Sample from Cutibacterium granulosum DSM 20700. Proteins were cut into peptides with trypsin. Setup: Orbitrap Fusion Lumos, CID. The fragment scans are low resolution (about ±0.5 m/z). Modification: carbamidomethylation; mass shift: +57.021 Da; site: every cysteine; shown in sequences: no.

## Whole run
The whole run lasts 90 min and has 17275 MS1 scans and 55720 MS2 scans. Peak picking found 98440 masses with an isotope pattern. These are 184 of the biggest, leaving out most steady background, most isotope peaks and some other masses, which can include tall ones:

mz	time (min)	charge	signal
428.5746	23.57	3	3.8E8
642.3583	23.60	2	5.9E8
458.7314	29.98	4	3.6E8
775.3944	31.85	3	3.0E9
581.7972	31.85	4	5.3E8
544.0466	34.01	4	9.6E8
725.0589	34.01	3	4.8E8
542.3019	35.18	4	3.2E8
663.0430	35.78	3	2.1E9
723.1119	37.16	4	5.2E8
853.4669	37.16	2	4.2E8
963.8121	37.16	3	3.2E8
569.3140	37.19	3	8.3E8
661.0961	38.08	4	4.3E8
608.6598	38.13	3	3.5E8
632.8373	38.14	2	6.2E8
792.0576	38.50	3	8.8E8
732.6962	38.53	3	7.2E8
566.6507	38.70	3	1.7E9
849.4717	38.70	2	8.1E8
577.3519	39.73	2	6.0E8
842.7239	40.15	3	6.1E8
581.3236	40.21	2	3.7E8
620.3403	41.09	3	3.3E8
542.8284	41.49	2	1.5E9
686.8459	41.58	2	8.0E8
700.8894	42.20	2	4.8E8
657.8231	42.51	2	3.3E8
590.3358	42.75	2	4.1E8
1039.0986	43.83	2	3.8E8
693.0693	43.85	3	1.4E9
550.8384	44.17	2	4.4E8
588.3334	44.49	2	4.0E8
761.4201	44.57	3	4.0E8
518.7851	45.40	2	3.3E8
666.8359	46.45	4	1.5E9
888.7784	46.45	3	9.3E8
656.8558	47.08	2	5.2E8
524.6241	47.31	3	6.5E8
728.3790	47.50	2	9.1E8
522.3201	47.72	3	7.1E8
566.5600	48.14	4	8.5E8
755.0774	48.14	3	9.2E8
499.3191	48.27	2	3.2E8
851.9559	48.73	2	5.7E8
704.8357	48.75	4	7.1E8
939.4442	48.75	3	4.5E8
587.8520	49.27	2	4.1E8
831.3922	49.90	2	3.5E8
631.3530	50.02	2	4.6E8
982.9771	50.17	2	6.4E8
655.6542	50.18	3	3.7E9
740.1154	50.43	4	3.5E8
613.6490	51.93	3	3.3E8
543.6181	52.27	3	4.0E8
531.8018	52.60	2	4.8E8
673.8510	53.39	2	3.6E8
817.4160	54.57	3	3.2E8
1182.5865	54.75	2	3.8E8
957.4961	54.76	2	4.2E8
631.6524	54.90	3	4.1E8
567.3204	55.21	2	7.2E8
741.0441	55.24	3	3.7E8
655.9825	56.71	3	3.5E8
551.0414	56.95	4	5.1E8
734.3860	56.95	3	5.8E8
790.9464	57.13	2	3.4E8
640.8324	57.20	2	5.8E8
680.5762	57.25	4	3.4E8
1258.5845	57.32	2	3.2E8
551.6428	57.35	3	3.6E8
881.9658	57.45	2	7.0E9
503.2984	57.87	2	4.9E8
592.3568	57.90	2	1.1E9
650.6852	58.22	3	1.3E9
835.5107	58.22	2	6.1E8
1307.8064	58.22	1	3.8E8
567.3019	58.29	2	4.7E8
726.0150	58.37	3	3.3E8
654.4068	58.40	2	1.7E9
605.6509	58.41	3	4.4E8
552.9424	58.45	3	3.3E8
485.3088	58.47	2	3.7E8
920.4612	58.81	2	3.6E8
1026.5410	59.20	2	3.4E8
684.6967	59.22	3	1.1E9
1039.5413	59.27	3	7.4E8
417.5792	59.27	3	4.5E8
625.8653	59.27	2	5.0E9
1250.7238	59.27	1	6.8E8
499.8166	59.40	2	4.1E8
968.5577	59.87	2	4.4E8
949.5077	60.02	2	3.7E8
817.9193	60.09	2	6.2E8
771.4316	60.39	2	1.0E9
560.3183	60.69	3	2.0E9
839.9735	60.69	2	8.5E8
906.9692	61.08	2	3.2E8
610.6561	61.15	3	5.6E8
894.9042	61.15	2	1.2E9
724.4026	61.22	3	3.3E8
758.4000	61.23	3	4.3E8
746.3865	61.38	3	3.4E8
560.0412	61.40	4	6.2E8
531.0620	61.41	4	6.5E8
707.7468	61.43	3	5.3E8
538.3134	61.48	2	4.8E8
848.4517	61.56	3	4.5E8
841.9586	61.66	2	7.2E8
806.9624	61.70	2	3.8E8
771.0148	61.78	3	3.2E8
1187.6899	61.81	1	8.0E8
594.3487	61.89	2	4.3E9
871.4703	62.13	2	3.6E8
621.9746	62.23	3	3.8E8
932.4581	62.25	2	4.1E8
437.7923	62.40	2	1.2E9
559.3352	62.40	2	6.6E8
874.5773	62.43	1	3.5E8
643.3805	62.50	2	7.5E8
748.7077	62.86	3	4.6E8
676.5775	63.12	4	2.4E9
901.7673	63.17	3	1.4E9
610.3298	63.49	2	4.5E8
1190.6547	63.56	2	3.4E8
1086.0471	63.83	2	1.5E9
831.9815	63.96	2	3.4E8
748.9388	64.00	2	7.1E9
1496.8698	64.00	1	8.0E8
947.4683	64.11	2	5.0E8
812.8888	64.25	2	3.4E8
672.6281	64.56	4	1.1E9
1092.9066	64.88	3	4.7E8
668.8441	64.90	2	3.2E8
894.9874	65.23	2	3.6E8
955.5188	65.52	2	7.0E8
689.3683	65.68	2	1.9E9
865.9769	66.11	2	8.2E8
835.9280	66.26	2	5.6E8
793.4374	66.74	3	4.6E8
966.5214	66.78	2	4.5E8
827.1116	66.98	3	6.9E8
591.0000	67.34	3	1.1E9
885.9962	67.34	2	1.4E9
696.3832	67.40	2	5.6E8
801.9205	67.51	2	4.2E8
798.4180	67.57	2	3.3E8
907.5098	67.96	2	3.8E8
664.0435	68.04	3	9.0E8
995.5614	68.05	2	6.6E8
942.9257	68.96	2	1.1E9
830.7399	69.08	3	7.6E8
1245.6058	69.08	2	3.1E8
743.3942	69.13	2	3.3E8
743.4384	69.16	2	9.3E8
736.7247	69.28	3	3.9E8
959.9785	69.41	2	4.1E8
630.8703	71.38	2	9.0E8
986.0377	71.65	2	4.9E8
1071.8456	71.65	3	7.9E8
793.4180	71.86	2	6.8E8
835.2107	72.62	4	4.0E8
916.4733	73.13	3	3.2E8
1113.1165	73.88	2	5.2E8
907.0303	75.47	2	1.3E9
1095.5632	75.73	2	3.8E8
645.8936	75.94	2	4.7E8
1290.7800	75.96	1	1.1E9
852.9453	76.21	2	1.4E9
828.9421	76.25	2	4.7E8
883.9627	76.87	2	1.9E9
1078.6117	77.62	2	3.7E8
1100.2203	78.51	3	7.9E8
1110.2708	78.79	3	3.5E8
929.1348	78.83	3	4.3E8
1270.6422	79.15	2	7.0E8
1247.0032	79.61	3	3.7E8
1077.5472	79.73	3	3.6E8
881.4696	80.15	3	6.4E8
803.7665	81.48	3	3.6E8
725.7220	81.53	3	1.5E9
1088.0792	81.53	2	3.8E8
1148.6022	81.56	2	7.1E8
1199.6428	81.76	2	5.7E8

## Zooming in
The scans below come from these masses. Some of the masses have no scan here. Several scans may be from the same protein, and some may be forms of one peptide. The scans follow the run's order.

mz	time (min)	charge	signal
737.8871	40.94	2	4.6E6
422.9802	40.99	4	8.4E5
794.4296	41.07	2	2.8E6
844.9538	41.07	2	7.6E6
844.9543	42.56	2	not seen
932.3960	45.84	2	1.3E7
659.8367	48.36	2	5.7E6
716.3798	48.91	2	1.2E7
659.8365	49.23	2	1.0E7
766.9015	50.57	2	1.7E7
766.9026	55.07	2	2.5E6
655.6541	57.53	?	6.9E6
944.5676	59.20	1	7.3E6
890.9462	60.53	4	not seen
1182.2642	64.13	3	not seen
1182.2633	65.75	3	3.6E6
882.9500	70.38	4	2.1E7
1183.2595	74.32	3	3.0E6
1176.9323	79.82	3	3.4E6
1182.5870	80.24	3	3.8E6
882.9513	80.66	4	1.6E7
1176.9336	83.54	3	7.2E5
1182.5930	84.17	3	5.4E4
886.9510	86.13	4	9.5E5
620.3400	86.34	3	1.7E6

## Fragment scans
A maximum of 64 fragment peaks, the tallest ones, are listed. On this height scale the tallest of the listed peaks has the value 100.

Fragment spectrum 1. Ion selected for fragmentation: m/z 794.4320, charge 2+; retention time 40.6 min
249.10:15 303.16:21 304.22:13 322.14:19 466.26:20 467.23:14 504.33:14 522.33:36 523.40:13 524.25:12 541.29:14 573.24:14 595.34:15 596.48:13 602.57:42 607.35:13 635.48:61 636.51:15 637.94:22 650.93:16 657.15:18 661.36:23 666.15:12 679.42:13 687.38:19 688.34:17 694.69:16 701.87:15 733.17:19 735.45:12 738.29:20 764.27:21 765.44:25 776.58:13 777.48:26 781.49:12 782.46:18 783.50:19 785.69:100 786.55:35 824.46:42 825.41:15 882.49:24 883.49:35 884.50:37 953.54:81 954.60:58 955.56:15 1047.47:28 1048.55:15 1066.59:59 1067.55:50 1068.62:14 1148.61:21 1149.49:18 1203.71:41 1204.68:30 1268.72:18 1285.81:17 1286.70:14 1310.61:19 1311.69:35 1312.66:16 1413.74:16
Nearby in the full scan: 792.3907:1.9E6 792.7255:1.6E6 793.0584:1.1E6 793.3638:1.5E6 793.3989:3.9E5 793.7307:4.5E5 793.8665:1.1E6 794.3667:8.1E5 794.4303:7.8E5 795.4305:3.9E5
Proposed peptide: ISIAHIEYQTEKR (99%)
Peaks accounted for: 785.69 = precursor-H2O(2+) | 953.54 = y7 | 635.48 = b6 | 1066.59 = y8 | 954.60 = y7 iso1 | 1067.55 = y8 iso1 | 824.46 = y6 | 602.57 = y9(2+) | 1203.71 = y9 | 522.33 = b5 | 1204.68 = y9 iso1 | 661.36 = y5 | 637.94 = y10(2+) | 303.16 = y2 | 1268.72 = b11-NH3 | 1285.81 = b11 | 694.69 = y11(2+) | 1413.74 = b12 | 636.51 = b6 iso1 | 825.41 = y6 iso1 | 1286.70 = b11 iso1 | 504.33 = b5-H2O | 523.40 = b5 iso1

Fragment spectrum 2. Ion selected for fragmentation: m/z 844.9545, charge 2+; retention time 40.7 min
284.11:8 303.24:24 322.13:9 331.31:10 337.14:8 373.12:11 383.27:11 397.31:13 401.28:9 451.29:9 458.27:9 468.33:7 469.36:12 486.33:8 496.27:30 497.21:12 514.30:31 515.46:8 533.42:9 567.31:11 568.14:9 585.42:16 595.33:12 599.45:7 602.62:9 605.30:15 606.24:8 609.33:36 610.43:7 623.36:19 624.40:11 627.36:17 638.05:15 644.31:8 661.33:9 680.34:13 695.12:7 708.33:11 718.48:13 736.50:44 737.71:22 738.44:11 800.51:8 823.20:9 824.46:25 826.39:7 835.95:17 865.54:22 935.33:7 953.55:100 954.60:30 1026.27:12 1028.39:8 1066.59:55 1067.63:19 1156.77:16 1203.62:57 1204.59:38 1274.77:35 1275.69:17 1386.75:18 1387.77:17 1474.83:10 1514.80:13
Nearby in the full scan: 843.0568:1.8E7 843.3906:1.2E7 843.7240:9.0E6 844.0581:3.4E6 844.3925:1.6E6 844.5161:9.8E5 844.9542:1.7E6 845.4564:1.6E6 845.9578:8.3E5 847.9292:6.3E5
Relative to scan 1, this peptide measures about 101.05 Da heavier. The two peak together, so the shorter may have broken off the longer in the ion source. Shared peaks include scan 1's y2, y5, y6, y7, y8, y9, y9(2+) and y10(2+). Moved by the same mass: that scan's b5 to 623.36 (b6 here), b6 to 736.50 (b7 here), b11 to 1386.75 (b12 here), b12 to 1514.80 (b13 here).
Proposed peptide: TISIAHIEYQTEKR (99%)
Peaks accounted for: 953.55 = y7 | 1203.62 = y9 | 1066.59 = y8 | 736.50 = b7 | 1204.59 = y9 iso1 | 1274.77 = y10 | 954.60 = y7 iso1 | 824.46 = y6 | 303.24 = y2 | 865.54 = b8 | 623.36 = b6 | 1067.63 = y8 iso1 | 1386.75 = b12 | 1275.69 = y10 iso1 | 1387.77 = y11 | 835.95 = precursor-H2O(2+) | 1156.77 = b10 | 638.05 = y10(2+) | 605.30 = b6-H2O | 1514.80 = b13 | 718.48 = b7-H2O | 397.31 = b4-H2O | 595.33 = a6 | 1474.83 = y12 | 602.62 = y9(2+) | 661.33 = y5 | 533.42 = y4 | 458.27 = a5 | 486.33 = b5 | 644.31 = y5-NH3 | 606.24 = b6-H2O iso1 | 284.11 = b3-H2O | 468.33 = b5-H2O

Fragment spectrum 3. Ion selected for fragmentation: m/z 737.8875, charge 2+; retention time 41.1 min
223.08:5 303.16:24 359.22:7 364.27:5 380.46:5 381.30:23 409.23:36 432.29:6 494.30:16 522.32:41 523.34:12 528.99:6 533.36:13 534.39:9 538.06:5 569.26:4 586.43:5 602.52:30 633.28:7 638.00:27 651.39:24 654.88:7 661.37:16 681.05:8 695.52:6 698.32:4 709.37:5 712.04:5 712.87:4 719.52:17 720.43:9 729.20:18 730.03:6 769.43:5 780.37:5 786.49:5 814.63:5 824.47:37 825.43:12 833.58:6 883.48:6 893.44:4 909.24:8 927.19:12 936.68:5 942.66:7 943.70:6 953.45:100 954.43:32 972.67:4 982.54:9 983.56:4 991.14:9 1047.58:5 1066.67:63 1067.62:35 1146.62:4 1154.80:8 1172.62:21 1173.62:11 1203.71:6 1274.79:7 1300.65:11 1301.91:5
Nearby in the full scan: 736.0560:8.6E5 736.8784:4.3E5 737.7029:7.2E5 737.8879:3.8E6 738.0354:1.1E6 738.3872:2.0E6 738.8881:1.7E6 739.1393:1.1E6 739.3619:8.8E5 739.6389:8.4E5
Compared with scan 1, the neutral mass is about 113.09 Da lighter. Shared peaks include scan 1's y2, y5, y6, y7, y8, y9, y9(2+) and y10(2+). Shifted by that mass: that scan's b5 to 409.23 (b4 here), b6 to 522.32 (b5 here), b11 to 1172.62 (b10 here), b12 to 1300.65 (b11 here).
Proposed peptide: SIAHIEYQTEKR (99%)
Peaks accounted for: 953.45 = y7 | 1066.67 = y8 | 522.32 = b5 | 824.47 = y6 | 409.23 = b4 | 1067.62 = y8 iso1 | 954.43 = y7 iso1 | 602.52 = y9(2+) | 638.00 = y10(2+) | 651.39 = b6 | 303.16 = y2 | 381.30 = a4 | 1172.62 = b10 | 729.20 = precursor-H2O(2+) | 494.30 = a5 | 661.37 = y5 | 533.36 = y4 | 825.43 = y6 iso1 | 523.34 = b5 iso1 | 1173.62 = b10 iso1 | 1300.65 = b11 | 1274.79 = y10 | 633.28 = b6-H2O | 432.29 = y3 | 1203.71 = y9 | 786.49 = a7

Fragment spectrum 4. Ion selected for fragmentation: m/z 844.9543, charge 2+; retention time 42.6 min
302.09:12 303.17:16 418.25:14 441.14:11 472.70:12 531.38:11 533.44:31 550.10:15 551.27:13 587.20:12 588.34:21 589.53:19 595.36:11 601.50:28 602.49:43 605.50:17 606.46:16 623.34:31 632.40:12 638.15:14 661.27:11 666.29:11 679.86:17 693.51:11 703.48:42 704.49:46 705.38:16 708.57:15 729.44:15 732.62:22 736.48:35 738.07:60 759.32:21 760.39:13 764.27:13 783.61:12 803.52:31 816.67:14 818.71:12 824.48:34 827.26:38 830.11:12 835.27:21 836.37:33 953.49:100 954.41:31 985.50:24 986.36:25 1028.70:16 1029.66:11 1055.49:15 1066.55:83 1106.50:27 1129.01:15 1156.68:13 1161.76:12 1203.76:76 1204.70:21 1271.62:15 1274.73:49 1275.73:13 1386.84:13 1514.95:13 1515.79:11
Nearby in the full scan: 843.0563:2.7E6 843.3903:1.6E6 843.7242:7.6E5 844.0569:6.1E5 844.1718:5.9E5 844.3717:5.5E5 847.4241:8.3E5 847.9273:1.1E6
The same precursor as scan 2, but 2 min later. Shared peaks include scan 2's y5, y6, y7, y8, y9, y9(2+), y10 and y10(2+).
Proposed peptide: TISIAHIEYQTEKR (99%)
Peaks accounted for: 953.49 = y7 | 1066.55 = y8 | 1203.76 = y9 | 738.07 = y12(2+) | 1274.73 = y10 | 602.49 = y9(2+) | 736.48 = b7 | 824.48 = y6 | 836.37 = precursor-H2O(2+) | 954.41 = y7 iso1 | 623.34 = b6 | 533.44 = y4 | 1204.70 = y9 iso1 | 303.17 = y2 | 1028.70 = b9 | 638.15 = y10(2+) | 1514.95 = b13 | 1386.84 = b12 | 1275.73 = y10 iso1 | 1156.68 = b10 | 302.09 = b3 | 595.36 = a6 | 1515.79 = b13 iso1 | 661.27 = y5 | 1029.66 = b9 iso1

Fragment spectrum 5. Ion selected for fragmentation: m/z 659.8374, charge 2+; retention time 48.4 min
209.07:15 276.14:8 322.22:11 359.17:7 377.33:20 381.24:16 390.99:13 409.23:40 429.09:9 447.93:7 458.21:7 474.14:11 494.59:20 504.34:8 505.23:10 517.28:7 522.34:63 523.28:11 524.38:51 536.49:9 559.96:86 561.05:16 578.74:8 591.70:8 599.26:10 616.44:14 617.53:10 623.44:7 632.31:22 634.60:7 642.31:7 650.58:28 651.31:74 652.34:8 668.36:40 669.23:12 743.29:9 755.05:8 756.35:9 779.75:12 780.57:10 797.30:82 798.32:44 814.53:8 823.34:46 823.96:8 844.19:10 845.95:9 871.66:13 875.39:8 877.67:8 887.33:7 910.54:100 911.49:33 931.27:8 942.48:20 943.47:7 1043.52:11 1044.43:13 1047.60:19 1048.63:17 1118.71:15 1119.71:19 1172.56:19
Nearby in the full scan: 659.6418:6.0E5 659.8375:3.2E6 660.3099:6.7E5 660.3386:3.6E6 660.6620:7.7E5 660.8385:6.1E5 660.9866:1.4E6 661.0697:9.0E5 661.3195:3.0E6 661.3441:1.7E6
Against scan 3, the neutral mass is about 156.10 Da lighter. The peaks in common include that scan's b4, b5 and b10. Moved by the same mass: that scan's y3 to 276.14 (y2 here), y4 to 377.33 (y3 here), y5 to 505.23 (y4 here), y6 to 668.36 (y5 here), y7 to 797.30 (y6 here).
Proposed peptide: SIAHIEYQTEK (99%)
Peaks accounted for: 910.54 = y7 | 559.96 = y9(2+) | 797.30 = y6 | 522.34 = b5 | 524.38 = y8(2+) | 798.32 = y6 iso1 | 409.23 = b4 | 668.36 = y5 | 911.49 = y7 iso1 | 377.33 = y3 | 942.48 = b8 | 1172.56 = b10 | 1047.60 = y8 | 381.24 = a4 | 1118.71 = y9 | 616.44 = y10(2+) | 669.23 = y5 iso1 | 523.28 = b5 iso1 | 1043.52 = b9 | 505.23 = y4 | 504.34 = b5-H2O | 276.14 = y2 | 814.53 = b7 | 623.44 = a6 | 359.17 = y3-H2O | 943.47 = b8 iso1

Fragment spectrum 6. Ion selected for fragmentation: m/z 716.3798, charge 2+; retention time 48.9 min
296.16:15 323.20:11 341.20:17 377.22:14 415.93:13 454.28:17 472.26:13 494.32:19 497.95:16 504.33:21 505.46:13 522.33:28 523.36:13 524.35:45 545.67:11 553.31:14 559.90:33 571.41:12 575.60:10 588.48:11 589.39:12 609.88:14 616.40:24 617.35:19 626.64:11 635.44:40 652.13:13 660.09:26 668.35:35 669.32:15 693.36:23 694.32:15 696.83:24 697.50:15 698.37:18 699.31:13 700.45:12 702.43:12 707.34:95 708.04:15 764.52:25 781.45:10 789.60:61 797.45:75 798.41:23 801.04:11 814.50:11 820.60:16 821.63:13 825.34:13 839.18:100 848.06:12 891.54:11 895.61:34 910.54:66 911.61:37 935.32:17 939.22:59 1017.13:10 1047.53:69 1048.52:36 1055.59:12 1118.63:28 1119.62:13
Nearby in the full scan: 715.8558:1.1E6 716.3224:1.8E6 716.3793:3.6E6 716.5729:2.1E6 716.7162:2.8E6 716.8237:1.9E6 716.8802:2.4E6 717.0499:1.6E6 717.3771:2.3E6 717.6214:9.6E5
Against scan 5, this peptide measures about 113.08 Da heavier. The peaks in common include scan 5's y5, y6, y7, y8, y8(2+), y9, y9(2+) and y10(2+). Moved by the same mass: that scan's b4 to 522.33 (b5 here), b5 to 635.44 (b6 here), b8 to 1055.59 (b9 here).
Proposed peptide: ISIAHIEYQTEK (99%)
Peaks accounted for: 707.34 = precursor-H2O(2+) | 797.45 = y6 | 1047.53 = y8 | 910.54 = y7 | 524.35 = y8(2+) | 635.44 = b6 | 911.61 = y7 iso1 | 1048.52 = y8 iso1 | 668.35 = y5 | 559.90 = y9(2+) | 522.33 = b5 | 1118.63 = y9 | 660.09 = y11(2+) | 764.52 = b7 | 616.40 = y10(2+) | 798.41 = y6 iso1 | 504.33 = b5-H2O | 494.32 = a5 | 669.32 = y5 iso1 | 377.22 = y3 | 1119.62 = y9 iso1 | 523.36 = b5 iso1 | 1055.59 = b9

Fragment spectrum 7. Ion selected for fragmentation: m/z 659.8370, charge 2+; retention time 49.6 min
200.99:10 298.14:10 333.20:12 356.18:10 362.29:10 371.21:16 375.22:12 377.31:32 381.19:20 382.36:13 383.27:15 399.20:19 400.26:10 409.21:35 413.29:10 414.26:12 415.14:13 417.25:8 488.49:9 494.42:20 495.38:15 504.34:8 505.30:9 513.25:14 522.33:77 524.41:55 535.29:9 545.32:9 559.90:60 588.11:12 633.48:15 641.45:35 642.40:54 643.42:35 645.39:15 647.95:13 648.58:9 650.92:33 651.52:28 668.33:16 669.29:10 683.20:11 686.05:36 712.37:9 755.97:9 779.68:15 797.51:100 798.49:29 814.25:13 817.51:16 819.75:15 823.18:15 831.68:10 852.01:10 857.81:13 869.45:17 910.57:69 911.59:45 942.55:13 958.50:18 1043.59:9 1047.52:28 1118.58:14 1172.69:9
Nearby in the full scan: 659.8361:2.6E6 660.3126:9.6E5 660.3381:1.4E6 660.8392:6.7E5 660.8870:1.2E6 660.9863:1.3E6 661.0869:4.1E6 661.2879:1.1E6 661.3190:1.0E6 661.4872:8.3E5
The same precursor as scan 5. Shared peaks include scan 5's y4, y5, y6, y7, y8, y8(2+), y9 and y9(2+).
Proposed peptide: SIAHIEYQTEK (99%)
Peaks accounted for: 797.51 = y6 | 522.33 = b5 | 910.57 = y7 | 559.90 = y9(2+) | 524.41 = y8(2+) | 911.59 = y7 iso1 | 409.21 = b4 | 650.92 = precursor-H2O(2+) | 377.31 = y3 | 798.49 = y6 iso1 | 1047.52 = y8 | 381.19 = a4 | 668.33 = y5 | 633.48 = b6-H2O | 1118.58 = y9 | 814.25 = b7 | 942.55 = b8 | 200.99 = b2 | 1043.59 = b9 | 505.30 = y4 | 1172.69 = b10 | 504.34 = b5-H2O

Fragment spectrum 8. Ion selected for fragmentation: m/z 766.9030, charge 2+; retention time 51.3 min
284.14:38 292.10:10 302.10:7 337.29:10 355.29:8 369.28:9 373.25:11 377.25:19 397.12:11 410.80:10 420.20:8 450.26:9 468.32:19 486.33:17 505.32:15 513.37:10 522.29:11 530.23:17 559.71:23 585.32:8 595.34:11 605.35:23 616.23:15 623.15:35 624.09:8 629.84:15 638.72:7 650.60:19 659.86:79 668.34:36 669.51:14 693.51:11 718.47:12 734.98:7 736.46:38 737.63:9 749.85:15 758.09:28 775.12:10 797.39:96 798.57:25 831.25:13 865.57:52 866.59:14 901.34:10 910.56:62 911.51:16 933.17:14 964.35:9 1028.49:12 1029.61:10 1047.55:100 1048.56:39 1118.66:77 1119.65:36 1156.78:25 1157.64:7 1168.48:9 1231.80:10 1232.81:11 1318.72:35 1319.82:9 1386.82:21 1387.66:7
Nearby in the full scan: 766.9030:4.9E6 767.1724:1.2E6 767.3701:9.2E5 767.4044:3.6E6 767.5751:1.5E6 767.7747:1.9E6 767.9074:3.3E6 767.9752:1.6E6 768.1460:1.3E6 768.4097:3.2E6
Compared with scan 6, this peptide measures about 101.05 Da heavier. Recurring here: scan 6's y3, y5, y6, y7, y8, y9 and y11(2+). Shifted by that mass: that scan's b6 to 736.46 (b7 here), b7 to 865.57 (b8 here), b9 to 1156.78 (b10 here).
Proposed peptide: TISIAHIEYQTEK (99%)
Peaks accounted for: 1047.55 = y8 | 797.39 = y6 | 659.86 = y11(2+) | 1118.66 = y9 | 910.56 = y7 | 865.57 = b8 | 1048.56 = y8 iso1 | 284.14 = b3-H2O | 736.46 = b7 | 668.34 = y5 | 1119.65 = y9 iso1 | 1318.72 = y11 | 758.09 = precursor-H2O(2+) | 1156.78 = b10 | 798.57 = y6 iso1 | 605.35 = b6-H2O | 1386.82 = b12 | 468.32 = b5-H2O | 377.25 = y3 | 486.33 = b5 | 911.51 = y7 iso1 | 505.32 = y4 | 669.51 = y5 iso1 | 866.59 = b8 iso1 | 718.47 = b7-H2O | 1028.49 = b9 | 1231.80 = y10 | 737.63 = b7 iso1 | 1319.82 = y11 iso1 | 302.10 = b3 | 1387.66 = b12 iso1 | 1157.64 = b10 iso1

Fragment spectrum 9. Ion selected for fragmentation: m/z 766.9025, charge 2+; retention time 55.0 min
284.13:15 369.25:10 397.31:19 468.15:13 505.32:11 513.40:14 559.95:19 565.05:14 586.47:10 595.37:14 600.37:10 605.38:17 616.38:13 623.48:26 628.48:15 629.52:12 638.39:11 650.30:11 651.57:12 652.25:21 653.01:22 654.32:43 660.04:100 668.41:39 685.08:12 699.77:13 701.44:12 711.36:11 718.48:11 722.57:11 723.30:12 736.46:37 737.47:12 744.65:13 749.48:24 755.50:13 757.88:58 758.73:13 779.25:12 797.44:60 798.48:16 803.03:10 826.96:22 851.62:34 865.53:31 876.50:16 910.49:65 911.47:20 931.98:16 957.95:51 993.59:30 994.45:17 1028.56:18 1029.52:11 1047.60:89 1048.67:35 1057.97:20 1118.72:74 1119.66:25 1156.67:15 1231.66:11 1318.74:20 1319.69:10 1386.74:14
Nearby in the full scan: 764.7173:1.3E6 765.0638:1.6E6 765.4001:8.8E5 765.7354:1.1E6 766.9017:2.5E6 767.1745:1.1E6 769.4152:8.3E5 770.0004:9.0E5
Same precursor as scan 8, but 4 min later. The peaks in common include scan 8's y5, y6, y7, y8, y9, y10, y11 and y11(2+).
Proposed peptide: TISIAHIEYQTEK (99%)
Peaks accounted for: 660.04 = y11(2+) | 1047.60 = y8 | 1118.72 = y9 | 910.49 = y7 | 797.44 = y6 | 757.88 = precursor-H2O(2+) | 668.41 = y5 | 736.46 = b7 | 1048.67 = y8 iso1 | 865.53 = b8 | 623.48 = b6 | 1119.66 = y9 iso1 | 1318.74 = y11 | 911.47 = y7 iso1 | 559.95 = y9(2+) | 397.31 = b4-H2O | 1028.56 = b9 | 605.38 = b6-H2O | 798.48 = y6 iso1 | 284.13 = b3-H2O | 1156.67 = b10 | 1386.74 = b12 | 616.38 = y10(2+) | 737.47 = b7 iso1 | 505.32 = y4 | 1231.66 = y10 | 718.48 = b7-H2O | 1319.69 = y11 iso1

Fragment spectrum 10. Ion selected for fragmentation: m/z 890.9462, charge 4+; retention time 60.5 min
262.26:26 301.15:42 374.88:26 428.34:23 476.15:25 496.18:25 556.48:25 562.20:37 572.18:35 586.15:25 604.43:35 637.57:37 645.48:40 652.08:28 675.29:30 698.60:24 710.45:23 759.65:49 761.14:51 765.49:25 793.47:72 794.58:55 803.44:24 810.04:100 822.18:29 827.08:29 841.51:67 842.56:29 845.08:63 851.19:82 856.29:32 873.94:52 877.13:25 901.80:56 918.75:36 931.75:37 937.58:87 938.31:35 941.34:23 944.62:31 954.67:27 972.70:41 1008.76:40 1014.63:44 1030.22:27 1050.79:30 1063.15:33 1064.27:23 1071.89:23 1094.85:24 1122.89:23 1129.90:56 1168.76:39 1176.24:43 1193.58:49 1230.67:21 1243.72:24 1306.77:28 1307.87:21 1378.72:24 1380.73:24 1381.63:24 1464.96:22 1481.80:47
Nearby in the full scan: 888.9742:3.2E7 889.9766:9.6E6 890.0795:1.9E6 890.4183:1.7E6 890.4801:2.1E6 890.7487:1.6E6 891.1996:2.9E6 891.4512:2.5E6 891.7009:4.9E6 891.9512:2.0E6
Proposed peptide: NM[+15.9949]ITGAAQM[+15.9949]DGAILVVAATDGPMPQTHEHVLLAR (90%)
Peaks accounted for: 851.19 = y15(2+) | 793.47 = y14(2+) | 845.08 = b17(2+) | 1129.90 = b33(3+) | 1193.58 = b12 | 972.70 = y18(2+) | 604.43 = b6 | 1063.15 = y31(3+) | 675.29 = b7 | 262.26 = b2 | 476.15 = b4 | 586.15 = b6-H2O | 803.44 = b8 | 1243.72 = b25(2+) | 710.45 = b14(2+) | 1071.89 = y20(2+)

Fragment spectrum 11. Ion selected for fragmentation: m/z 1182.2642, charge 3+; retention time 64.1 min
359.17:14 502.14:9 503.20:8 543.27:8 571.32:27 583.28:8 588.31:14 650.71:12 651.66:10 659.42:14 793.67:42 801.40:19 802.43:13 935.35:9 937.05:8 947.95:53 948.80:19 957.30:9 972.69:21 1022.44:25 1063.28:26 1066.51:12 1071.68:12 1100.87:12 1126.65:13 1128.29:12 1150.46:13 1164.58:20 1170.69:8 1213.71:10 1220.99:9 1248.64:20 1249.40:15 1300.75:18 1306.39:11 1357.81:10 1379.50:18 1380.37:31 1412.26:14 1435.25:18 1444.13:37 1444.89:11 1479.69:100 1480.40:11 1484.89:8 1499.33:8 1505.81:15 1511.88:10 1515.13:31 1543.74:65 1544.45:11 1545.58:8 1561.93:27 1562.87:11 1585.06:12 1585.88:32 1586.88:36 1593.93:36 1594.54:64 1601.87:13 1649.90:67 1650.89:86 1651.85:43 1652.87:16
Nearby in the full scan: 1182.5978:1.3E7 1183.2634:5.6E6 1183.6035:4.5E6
Compared with scan 10, this peptide measures about 15.98 Da lighter. Recurring here: that scan's y14(2+), y18(2+) and y20(2+). Moved by the same mass: scan 10's b6 to 588.31, b7 to 659.42.
Proposed peptide: NMITGAAQM[+15.9949]DGAILVVAATDGPMPQTHEHVLLAR (99%)
Peaks accounted for: 1479.69 = y28(2+) | 1543.74 = y30(2+) | 793.67 = y14(2+) | 1444.13 = y27(2+) | 1586.88 = y14 iso1 | 1593.93 = y31(2+) or b31(2+) | 1585.88 = y14 | 1515.13 = y29(2+) | 571.32 = y5 or b6-NH3 | 1022.44 = y19(2+) | 972.69 = y18(2+) | 1248.64 = y24(2+) | 1300.75 = y11 | 1505.81 = y29-H2O(2+) | 359.17 = y3 or b3 | 588.31 = b6 | 659.42 = b7 | 1601.87 = b16 | 1100.87 = y32(3+) or b32(3+) | 1071.68 = y20(2+) | 1128.29 = y21(2+) | 1306.39 = y25(2+) | 1511.88 = y13-NH3 | 937.05 = y17(2+) | 1484.89 = b15-H2O

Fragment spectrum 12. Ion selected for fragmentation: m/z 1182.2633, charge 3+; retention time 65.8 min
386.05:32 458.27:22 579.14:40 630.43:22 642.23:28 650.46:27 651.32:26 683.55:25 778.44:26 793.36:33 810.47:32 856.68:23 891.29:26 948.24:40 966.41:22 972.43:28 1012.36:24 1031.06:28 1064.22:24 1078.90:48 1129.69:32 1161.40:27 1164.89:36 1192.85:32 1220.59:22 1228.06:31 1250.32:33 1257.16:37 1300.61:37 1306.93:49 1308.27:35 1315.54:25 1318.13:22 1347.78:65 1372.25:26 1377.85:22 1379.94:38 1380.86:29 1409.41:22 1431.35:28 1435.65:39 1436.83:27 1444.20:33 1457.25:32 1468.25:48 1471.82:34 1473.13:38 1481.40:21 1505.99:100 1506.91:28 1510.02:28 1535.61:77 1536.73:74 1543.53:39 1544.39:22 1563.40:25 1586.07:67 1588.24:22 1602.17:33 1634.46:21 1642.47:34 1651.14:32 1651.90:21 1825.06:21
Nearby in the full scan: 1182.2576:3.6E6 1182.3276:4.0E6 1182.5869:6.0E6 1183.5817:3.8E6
Proposed peptide: NM[+15.9949]ITGAAQMDGAILVVAATDGPMPQTHEHVLLAR (40%); else NMITGAAQMDGAILVVAATDGPM[+15.9949]PQTHEHVLLAR (30%); else NMITGAAQM[+15.9949]DGAILVVAATDGPMPQTHEHVLLAR (15%)
Positional isomers that this scan does not fully resolve.
Peaks accounted for, taking the likeliest candidate: 1535.61 = y30(2+) | 1586.07 = y14 or y31(2+) | 1300.61 = y11 | 1642.47 = y32(2+) | 1602.17 = b16 | 458.27 = b4-H2O | 1220.59 = y23(2+)

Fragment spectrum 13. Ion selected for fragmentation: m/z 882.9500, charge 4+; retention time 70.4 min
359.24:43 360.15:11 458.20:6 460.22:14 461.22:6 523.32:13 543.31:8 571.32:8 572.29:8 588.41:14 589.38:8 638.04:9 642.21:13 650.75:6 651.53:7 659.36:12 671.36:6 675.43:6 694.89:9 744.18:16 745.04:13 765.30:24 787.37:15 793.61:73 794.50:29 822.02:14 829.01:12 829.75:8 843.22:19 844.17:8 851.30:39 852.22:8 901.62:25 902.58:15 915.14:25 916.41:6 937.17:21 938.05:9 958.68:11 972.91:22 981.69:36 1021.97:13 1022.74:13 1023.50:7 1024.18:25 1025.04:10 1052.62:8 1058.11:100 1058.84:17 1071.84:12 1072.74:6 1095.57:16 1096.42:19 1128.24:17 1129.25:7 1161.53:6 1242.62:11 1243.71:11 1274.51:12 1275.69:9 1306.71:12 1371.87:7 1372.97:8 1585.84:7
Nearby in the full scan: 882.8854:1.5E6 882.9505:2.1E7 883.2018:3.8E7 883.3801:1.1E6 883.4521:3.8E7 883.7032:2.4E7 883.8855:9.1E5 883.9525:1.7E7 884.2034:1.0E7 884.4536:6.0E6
Against scan 11, the neutral mass is about 16.00 Da lighter. Shared peaks include that scan's b6, b7, y17(2+), y19(2+), y20(2+) and y21(2+).
Proposed peptide: NMITGAAQMDGAILVVAATDGPMPQTHEHVLLAR (99%)
Peaks accounted for: 793.61 = y14(2+) or b16(2+) | 359.24 = y3 | 851.30 = y15(2+) | 901.62 = y16(2+) | 915.14 = b19(2+) or y26(3+) | 1024.18 = y30(3+) | 972.91 = y18(2+) or b20(2+) | 937.17 = y17(2+) | 1128.24 = y21(2+) | 1095.57 = y32(3+) or b32(3+) | 787.37 = b8 | 460.22 = b4 | 588.41 = b6 | 1021.97 = y19(2+) | 829.01 = b17(2+) | 1071.84 = y20(2+) | 1274.51 = b13 | 659.36 = b7 | 360.15 = y3 iso1 | 638.04 = b13(2+) | 1275.69 = b13 iso1 | 1371.87 = y26(2+) | 461.22 = b4 iso1 | 1161.53 = b12 | 650.75 = y11(2+)

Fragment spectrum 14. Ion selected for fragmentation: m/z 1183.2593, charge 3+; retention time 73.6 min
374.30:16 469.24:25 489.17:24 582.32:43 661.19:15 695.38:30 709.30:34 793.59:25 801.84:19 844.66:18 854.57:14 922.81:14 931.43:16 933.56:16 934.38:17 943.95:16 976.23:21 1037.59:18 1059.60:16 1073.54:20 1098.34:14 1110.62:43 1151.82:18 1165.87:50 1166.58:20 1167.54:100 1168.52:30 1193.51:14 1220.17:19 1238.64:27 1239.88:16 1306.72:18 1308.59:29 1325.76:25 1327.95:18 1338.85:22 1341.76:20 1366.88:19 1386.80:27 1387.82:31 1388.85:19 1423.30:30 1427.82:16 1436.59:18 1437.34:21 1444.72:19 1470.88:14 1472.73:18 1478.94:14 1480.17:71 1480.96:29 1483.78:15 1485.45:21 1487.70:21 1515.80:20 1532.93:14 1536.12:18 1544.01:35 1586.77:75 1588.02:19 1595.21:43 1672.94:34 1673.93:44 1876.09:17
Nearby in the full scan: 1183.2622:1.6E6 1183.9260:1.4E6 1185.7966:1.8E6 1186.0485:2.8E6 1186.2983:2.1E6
Proposed peptide: no confident match

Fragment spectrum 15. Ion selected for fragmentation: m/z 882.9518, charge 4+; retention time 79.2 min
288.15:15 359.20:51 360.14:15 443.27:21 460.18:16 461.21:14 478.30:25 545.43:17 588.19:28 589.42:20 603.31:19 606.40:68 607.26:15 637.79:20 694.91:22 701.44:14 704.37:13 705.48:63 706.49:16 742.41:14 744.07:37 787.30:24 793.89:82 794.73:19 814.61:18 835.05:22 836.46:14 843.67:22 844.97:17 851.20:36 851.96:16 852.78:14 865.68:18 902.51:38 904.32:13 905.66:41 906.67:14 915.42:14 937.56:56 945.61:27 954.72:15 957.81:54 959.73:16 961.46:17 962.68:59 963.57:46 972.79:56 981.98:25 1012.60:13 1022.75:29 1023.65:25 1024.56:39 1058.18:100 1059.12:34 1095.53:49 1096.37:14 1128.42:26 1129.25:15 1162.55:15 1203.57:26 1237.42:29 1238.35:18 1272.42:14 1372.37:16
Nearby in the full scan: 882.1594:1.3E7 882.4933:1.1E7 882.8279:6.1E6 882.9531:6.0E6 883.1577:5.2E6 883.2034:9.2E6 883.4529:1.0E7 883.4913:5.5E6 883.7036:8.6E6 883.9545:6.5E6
Same precursor as scan 13, but 9 min later. Recurring here: that scan's b4, b6, b8, y3, y15(2+) and y21(2+).
Proposed peptide: NMITGAAQMDGAILVVAATDGPMPQTHEHVLLAR (90%)
Peaks accounted for: 972.79 = y18(2+) or b20(2+) | 957.81 = y27(3+) | 359.20 = y3 | 1095.53 = y32(3+) or b32(3+) | 851.20 = y15(2+) | 588.19 = b6 | 1203.57 = y10 | 1128.42 = y21(2+) | 787.30 = b8 | 460.18 = b4 | 360.14 = y3 iso1

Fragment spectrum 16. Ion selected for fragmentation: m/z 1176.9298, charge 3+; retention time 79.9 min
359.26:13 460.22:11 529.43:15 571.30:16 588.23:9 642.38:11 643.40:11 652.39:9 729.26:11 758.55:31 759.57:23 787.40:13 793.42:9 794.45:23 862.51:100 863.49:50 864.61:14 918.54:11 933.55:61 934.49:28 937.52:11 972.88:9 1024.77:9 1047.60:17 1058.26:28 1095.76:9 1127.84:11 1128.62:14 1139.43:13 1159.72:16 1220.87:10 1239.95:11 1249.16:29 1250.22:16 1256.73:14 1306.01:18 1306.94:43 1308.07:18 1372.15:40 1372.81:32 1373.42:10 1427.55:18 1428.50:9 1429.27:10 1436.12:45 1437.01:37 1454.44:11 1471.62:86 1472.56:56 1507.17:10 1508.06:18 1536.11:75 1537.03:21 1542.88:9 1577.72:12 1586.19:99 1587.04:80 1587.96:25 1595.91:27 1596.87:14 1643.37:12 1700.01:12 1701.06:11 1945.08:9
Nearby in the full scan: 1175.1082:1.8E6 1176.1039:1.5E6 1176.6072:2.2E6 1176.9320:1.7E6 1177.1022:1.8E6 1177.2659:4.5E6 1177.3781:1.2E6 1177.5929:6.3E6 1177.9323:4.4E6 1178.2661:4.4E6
Same neutral mass as scan 13, at another charge, but 10 min later. The peaks in common include scan 13's b4, b6, b8 and y26(2+).
Proposed peptide: NMITGAAQMDGAILVVAATDGPMPQTHEHVLLAR (90%)
Peaks accounted for: 1586.19 = y31(2+) or b31(2+) | 1471.62 = y28(2+) | 1436.12 = y27(2+) | 1372.15 = y26(2+) | 1249.16 = y24(2+) | 1306.01 = y25(2+) | 571.30 = y5 | 787.40 = b8 | 359.26 = y3 or b3 | 918.54 = b9 | 460.22 = b4 | 642.38 = b7-NH3 | 1507.17 = y29(2+) | 972.88 = y18(2+) or b20(2+) | 588.23 = b6 | 793.42 = y14(2+) or b16(2+)

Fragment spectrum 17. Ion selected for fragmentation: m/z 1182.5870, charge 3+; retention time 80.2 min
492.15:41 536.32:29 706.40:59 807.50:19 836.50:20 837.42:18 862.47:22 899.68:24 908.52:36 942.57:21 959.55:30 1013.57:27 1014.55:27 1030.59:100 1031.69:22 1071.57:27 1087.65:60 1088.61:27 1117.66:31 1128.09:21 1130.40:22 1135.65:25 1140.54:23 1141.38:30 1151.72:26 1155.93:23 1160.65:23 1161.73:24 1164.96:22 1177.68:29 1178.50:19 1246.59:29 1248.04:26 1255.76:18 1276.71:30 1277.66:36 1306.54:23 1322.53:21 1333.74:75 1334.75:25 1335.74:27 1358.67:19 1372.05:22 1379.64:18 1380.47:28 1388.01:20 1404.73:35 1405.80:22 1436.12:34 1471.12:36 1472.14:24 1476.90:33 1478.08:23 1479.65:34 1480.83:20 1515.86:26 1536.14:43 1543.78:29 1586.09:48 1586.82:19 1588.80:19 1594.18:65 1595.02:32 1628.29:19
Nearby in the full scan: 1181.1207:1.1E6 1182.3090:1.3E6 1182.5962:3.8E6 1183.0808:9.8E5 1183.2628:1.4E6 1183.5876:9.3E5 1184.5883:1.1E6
Compared with scan 11, this peptide measures about 0.97 Da heavier. Recurring here: scan 11's y20(2+), y21(2+), y25(2+), y28(2+) and y30(2+).
Proposed peptide: NMITGAAQ[+0.9840]M[+15.9949]DGAILVVAATDGPMPQTHEHVLLAR (70%); else NM[+15.9949]ITGAAQ[+0.9840]MDGAILVVAATDGPMPQTHEHVLLAR (10%)
Positional isomers that this scan does not fully resolve.
Peaks accounted for, taking the likeliest candidate: 1594.18 = b31(2+) or y31(2+) | 1277.66 = b26-H2O(2+) | 1404.73 = b14 | 1479.65 = y28(2+) | 1543.78 = y30(2+) | 1071.57 = y20(2+) | 1306.54 = y25(2+) | 1405.80 = b14 iso1 | 1128.09 = y21(2+) | 1379.64 = y26(2+)

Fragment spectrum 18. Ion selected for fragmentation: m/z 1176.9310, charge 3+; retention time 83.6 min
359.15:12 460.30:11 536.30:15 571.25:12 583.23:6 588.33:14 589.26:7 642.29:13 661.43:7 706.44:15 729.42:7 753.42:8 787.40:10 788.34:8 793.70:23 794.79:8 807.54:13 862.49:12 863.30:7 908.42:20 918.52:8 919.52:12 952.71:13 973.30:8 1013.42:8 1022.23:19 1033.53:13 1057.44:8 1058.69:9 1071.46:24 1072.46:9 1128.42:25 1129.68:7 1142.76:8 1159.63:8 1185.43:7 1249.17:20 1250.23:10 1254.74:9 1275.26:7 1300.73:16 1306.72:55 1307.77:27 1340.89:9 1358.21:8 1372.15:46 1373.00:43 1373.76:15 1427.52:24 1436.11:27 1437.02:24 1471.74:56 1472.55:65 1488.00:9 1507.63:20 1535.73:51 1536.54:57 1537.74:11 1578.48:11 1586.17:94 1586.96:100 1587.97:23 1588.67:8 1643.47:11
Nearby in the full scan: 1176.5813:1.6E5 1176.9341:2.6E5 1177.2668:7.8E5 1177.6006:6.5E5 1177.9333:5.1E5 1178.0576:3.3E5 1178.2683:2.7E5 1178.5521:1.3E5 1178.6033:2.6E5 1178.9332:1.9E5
The same neutral mass as scan 13, in a different charge state, but 13 min later. The peaks in common include that scan's y19(2+), y21(2+) and y26(2+).
Proposed peptide: NMITGAAQMDGAILVVAATDGPMPQTHEHVLLAR (90%)
Peaks accounted for: 1471.74 = y28(2+) | 1535.73 = y30(2+) | 1372.15 = y26(2+) | 1436.11 = y27(2+) | 1128.42 = y21(2+) | 793.70 = y14(2+) or b16(2+) | 1249.17 = y24(2+) | 1022.23 = y19(2+) | 1300.73 = y11 | 1033.53 = b10 | 1013.42 = y19-H2O(2+) | 918.52 = b9

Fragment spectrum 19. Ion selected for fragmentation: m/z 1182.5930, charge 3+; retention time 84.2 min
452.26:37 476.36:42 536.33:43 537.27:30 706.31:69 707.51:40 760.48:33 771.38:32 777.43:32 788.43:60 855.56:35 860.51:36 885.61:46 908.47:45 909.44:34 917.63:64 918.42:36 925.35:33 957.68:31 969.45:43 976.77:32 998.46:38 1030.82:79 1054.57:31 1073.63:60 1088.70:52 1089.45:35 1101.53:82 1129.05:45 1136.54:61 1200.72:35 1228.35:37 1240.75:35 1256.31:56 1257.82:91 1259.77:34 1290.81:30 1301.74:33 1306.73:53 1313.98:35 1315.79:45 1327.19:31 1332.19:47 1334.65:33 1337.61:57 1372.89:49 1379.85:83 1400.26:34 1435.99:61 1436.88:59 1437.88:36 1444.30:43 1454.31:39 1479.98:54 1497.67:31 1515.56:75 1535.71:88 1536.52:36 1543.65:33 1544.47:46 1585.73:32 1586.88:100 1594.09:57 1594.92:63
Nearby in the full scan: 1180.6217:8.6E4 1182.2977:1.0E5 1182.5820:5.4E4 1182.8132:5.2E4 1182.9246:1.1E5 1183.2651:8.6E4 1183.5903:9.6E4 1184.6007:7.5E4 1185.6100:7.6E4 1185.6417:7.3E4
Relative to scan 11, this peptide measures about 0.99 Da heavier. The peaks in common include that scan's y27(2+), y28(2+) and y29(2+).
Proposed peptide: NMITGAAQ[+0.9840]MDGAILVVAATDGPM[+15.9949]PQTHEHVLLAR (75%); else NMITGAAQMDGAILVVAATDGPM[+15.9949]PQ[+0.9840]THEHVLLAR (5%)
Positional isomers that this scan does not fully resolve.
Peaks accounted for, taking the likeliest candidate: 1586.88 = b16 | 1379.85 = y26(2+) | 1515.56 = y29(2+) | 1136.54 = y21(2+) | 788.43 = b8 | 1479.98 = y28(2+) | 1444.30 = y27(2+) | 1228.35 = y23(2+)

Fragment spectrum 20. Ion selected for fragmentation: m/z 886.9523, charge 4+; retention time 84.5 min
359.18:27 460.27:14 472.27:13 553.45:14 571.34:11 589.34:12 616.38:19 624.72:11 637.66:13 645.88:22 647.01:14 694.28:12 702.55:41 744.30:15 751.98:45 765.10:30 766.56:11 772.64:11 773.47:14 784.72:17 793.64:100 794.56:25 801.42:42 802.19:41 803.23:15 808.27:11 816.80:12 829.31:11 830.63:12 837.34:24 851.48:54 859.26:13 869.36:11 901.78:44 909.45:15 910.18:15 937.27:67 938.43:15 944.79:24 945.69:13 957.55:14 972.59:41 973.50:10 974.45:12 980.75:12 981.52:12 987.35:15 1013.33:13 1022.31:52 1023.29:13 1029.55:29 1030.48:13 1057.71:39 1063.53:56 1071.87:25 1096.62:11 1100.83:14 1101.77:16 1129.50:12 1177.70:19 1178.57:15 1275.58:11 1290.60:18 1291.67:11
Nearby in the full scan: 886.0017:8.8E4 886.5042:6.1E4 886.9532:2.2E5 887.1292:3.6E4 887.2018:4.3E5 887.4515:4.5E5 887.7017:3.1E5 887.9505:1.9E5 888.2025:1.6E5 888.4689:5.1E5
Proposed peptide: NMITGAAQM[+15.9949]DGAILVVAATDGPMPQTHEHVLLAR (50%); else NM[+15.9949]ITGAAQMDGAILVVAATDGPMPQTHEHVLLAR (40%)
Positional isomers that this scan does not fully resolve.
Peaks accounted for, taking the likeliest candidate: 793.64 = y14(2+) | 937.27 = y17(2+) | 1022.31 = y19(2+) | 901.78 = y16(2+) | 801.42 = b16(2+) | 702.55 = b14(2+) | 972.59 = y18(2+) | 1057.71 = b22(2+) | 765.10 = y13(2+) | 359.18 = y3 or b3 | 1071.87 = y20(2+) | 837.34 = y7 or b17(2+) | 1177.70 = b12 | 1290.60 = b13 | 1178.57 = b12 iso1 | 1100.83 = y32(3+) or b32(3+) | 460.27 = b4 | 472.27 = y4 | 974.45 = y8 | 1291.67 = b13 iso1 | 571.34 = y5

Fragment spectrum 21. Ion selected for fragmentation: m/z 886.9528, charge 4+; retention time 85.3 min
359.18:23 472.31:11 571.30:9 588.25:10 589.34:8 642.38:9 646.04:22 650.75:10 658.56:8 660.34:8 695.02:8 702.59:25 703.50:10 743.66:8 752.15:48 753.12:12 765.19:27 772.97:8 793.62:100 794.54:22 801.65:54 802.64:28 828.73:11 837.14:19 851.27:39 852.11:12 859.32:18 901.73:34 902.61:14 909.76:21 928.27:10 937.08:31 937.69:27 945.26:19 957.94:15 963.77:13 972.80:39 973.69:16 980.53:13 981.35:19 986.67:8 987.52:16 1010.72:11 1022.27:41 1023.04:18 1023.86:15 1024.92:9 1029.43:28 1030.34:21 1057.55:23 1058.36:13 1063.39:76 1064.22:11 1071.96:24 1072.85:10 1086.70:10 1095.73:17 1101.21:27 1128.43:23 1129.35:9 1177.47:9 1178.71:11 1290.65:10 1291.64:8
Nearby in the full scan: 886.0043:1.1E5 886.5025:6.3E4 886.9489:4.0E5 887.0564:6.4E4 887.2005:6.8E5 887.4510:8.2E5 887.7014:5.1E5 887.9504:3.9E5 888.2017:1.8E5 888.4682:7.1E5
Same neutral mass as scan 11, in a different charge state, but 21 min later. Shared peaks include that scan's b6, y14(2+), y17(2+), y18(2+), y19(2+) and y21(2+).
Proposed peptide: NMITGAAQM[+15.9949]DGAILVVAATDGPMPQTHEHVLLAR (90%); else NM[+15.9949]ITGAAQMDGAILVVAATDGPMPQTHEHVLLAR (10%)
Positional isomers that this scan does not fully resolve.
Peaks accounted for, taking the likeliest candidate: 793.62 = y14(2+) | 801.65 = b16(2+) | 1022.27 = y19(2+) | 851.27 = y15(2+) | 972.80 = y18(2+) | 901.73 = y16(2+) | 937.08 = y17(2+) | 1029.43 = y30(3+) | 1057.55 = b22(2+) or y9-H2O | 1128.43 = y21(2+) | 359.18 = y3 or b3 | 837.14 = b17(2+) | 980.53 = b20(2+) | 472.31 = y4 | 1290.65 = b13 | 588.25 = b6 | 1177.47 = b12 | 571.30 = y5 | 1291.64 = b13 iso1

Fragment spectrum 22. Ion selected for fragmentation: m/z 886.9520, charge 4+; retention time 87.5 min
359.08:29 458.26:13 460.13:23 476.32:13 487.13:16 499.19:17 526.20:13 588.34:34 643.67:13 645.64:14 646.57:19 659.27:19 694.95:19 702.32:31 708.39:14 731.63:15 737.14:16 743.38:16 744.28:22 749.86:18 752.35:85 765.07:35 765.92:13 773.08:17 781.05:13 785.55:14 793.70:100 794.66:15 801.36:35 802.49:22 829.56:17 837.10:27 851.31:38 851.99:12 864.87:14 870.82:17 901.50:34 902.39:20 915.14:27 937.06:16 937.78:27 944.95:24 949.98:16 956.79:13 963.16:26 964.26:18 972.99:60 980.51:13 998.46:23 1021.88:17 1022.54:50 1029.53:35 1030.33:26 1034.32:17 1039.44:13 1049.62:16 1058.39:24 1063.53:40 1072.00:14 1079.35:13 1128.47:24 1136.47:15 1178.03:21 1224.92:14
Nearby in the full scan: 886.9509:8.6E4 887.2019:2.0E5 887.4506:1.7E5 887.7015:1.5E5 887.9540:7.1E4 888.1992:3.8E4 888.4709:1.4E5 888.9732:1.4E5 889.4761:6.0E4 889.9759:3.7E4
Same precursor as scan 21, but 2 min later. Recurring here: that scan's b17(2+), b20(2+), y14(2+), y16(2+), y17(2+), y18(2+), y19(2+) and y30(3+).
Proposed peptide: NMITGAAQM[+15.9949]DGAILVVAATDGPMPQTHEHVLLAR (85%); else NM[+15.9949]ITGAAQMDGAILVVAATDGPMPQTHEHVLLAR (15%)
Positional isomers that this scan does not fully resolve.
Peaks accounted for, taking the likeliest candidate: 793.70 = y14(2+) | 752.35 = y21(3+) | 972.99 = y18(2+) | 765.07 = y13(2+) | 1029.53 = y30(3+) | 801.36 = b16(2+) | 901.50 = y16(2+) | 588.34 = b6 | 702.32 = b14(2+) | 359.08 = y3 or b3 | 837.10 = b17(2+) | 460.13 = b4 | 659.27 = b7 | 1021.88 = y19(2+) | 499.19 = b5-H2O | 937.06 = y17(2+) | 708.39 = y6 | 980.51 = b20(2+)

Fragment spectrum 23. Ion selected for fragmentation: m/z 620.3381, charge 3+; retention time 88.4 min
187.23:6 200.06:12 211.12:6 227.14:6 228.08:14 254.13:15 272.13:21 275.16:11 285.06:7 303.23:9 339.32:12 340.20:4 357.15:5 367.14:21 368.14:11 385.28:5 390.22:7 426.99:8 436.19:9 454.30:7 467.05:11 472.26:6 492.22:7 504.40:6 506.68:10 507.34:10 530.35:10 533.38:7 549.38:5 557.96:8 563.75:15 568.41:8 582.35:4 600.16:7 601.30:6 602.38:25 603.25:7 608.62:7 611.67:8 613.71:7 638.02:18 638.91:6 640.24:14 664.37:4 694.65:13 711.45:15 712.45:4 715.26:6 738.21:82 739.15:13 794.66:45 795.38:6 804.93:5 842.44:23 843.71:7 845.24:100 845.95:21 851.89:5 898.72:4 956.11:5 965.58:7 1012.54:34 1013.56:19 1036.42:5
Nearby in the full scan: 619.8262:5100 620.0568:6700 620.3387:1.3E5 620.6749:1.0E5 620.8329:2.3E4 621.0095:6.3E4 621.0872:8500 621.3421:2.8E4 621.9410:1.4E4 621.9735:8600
Against scan 2, the neutral mass is about 170.10 Da heavier. The peaks in common include that scan's y2, y4, y9(2+) and y10(2+).
Proposed peptide: GITISIAHIEYQTEKR (99%)
Peaks accounted for: 845.24 = y14(2+) | 738.21 = y12(2+) | 794.66 = y13(2+) | 602.38 = y9(2+) | 367.14 = b4-H2O | 272.13 = b3 | 638.02 = y10(2+) | 563.75 = y14(3+) | 254.13 = b3-H2O | 694.65 = y11(2+) | 530.35 = y13(3+) | 303.23 = y2 | 533.38 = y4 | 472.26 = b5 | 385.28 = b4

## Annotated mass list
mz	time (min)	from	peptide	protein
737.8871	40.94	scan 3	SIAHIEYQTEKR	tuf
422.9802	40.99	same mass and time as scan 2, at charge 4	TISIAHIEYQTEKR	tuf
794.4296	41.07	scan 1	ISIAHIEYQTEKR	tuf
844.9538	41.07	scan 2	TISIAHIEYQTEKR	tuf
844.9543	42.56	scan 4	TISIAHIEYQTEKR	tuf
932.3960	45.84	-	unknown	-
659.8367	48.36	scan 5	SIAHIEYQTEK	tuf
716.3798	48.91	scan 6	ISIAHIEYQTEK	tuf
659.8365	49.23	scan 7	SIAHIEYQTEK	tuf
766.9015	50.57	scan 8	TISIAHIEYQTEK	tuf
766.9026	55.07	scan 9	TISIAHIEYQTEK	tuf
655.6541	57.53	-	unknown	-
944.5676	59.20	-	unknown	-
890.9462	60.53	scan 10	NM[+15.9949]ITGAAQM[+15.9949]DGAILVVAATDGPMPQTHEHVLLAR	tuf
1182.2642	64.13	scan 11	NMITGAAQM[+15.9949]DGAILVVAATDGPMPQTHEHVLLAR	tuf
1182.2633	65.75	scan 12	NM[+15.9949]ITGAAQMDGAILVVAATDGPMPQTHEHVLLAR (site uncertain)	tuf
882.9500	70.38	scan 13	NMITGAAQMDGAILVVAATDGPMPQTHEHVLLAR	tuf
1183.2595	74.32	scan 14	unknown	-
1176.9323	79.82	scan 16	NMITGAAQMDGAILVVAATDGPMPQTHEHVLLAR	tuf
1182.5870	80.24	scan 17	NMITGAAQ[+0.9840]M[+15.9949]DGAILVVAATDGPMPQTHEHVLLAR (uncertain)	tuf, if the peptide is right
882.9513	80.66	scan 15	NMITGAAQMDGAILVVAATDGPMPQTHEHVLLAR	tuf
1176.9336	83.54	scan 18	NMITGAAQMDGAILVVAATDGPMPQTHEHVLLAR	tuf
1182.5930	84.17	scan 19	NMITGAAQ[+0.9840]MDGAILVVAATDGPM[+15.9949]PQTHEHVLLAR (site uncertain)	tuf
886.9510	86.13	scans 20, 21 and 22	NMITGAAQM[+15.9949]DGAILVVAATDGPMPQTHEHVLLAR (site uncertain)	tuf
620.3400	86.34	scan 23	GITISIAHIEYQTEKR	tuf

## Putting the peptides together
- Scans 1, 2, 3, 4, 5, 6, 7, 8, 9, 10, 11, 12, 13, 15, 16, 18, 19, 20, 21, 22 and 23: 8 peptides of Elongation factor Tu (tuf, A0A9X5LVN5). These scans cover residues 62-77 and 93-126 of its 397 residues. Scan 17 may belong here too.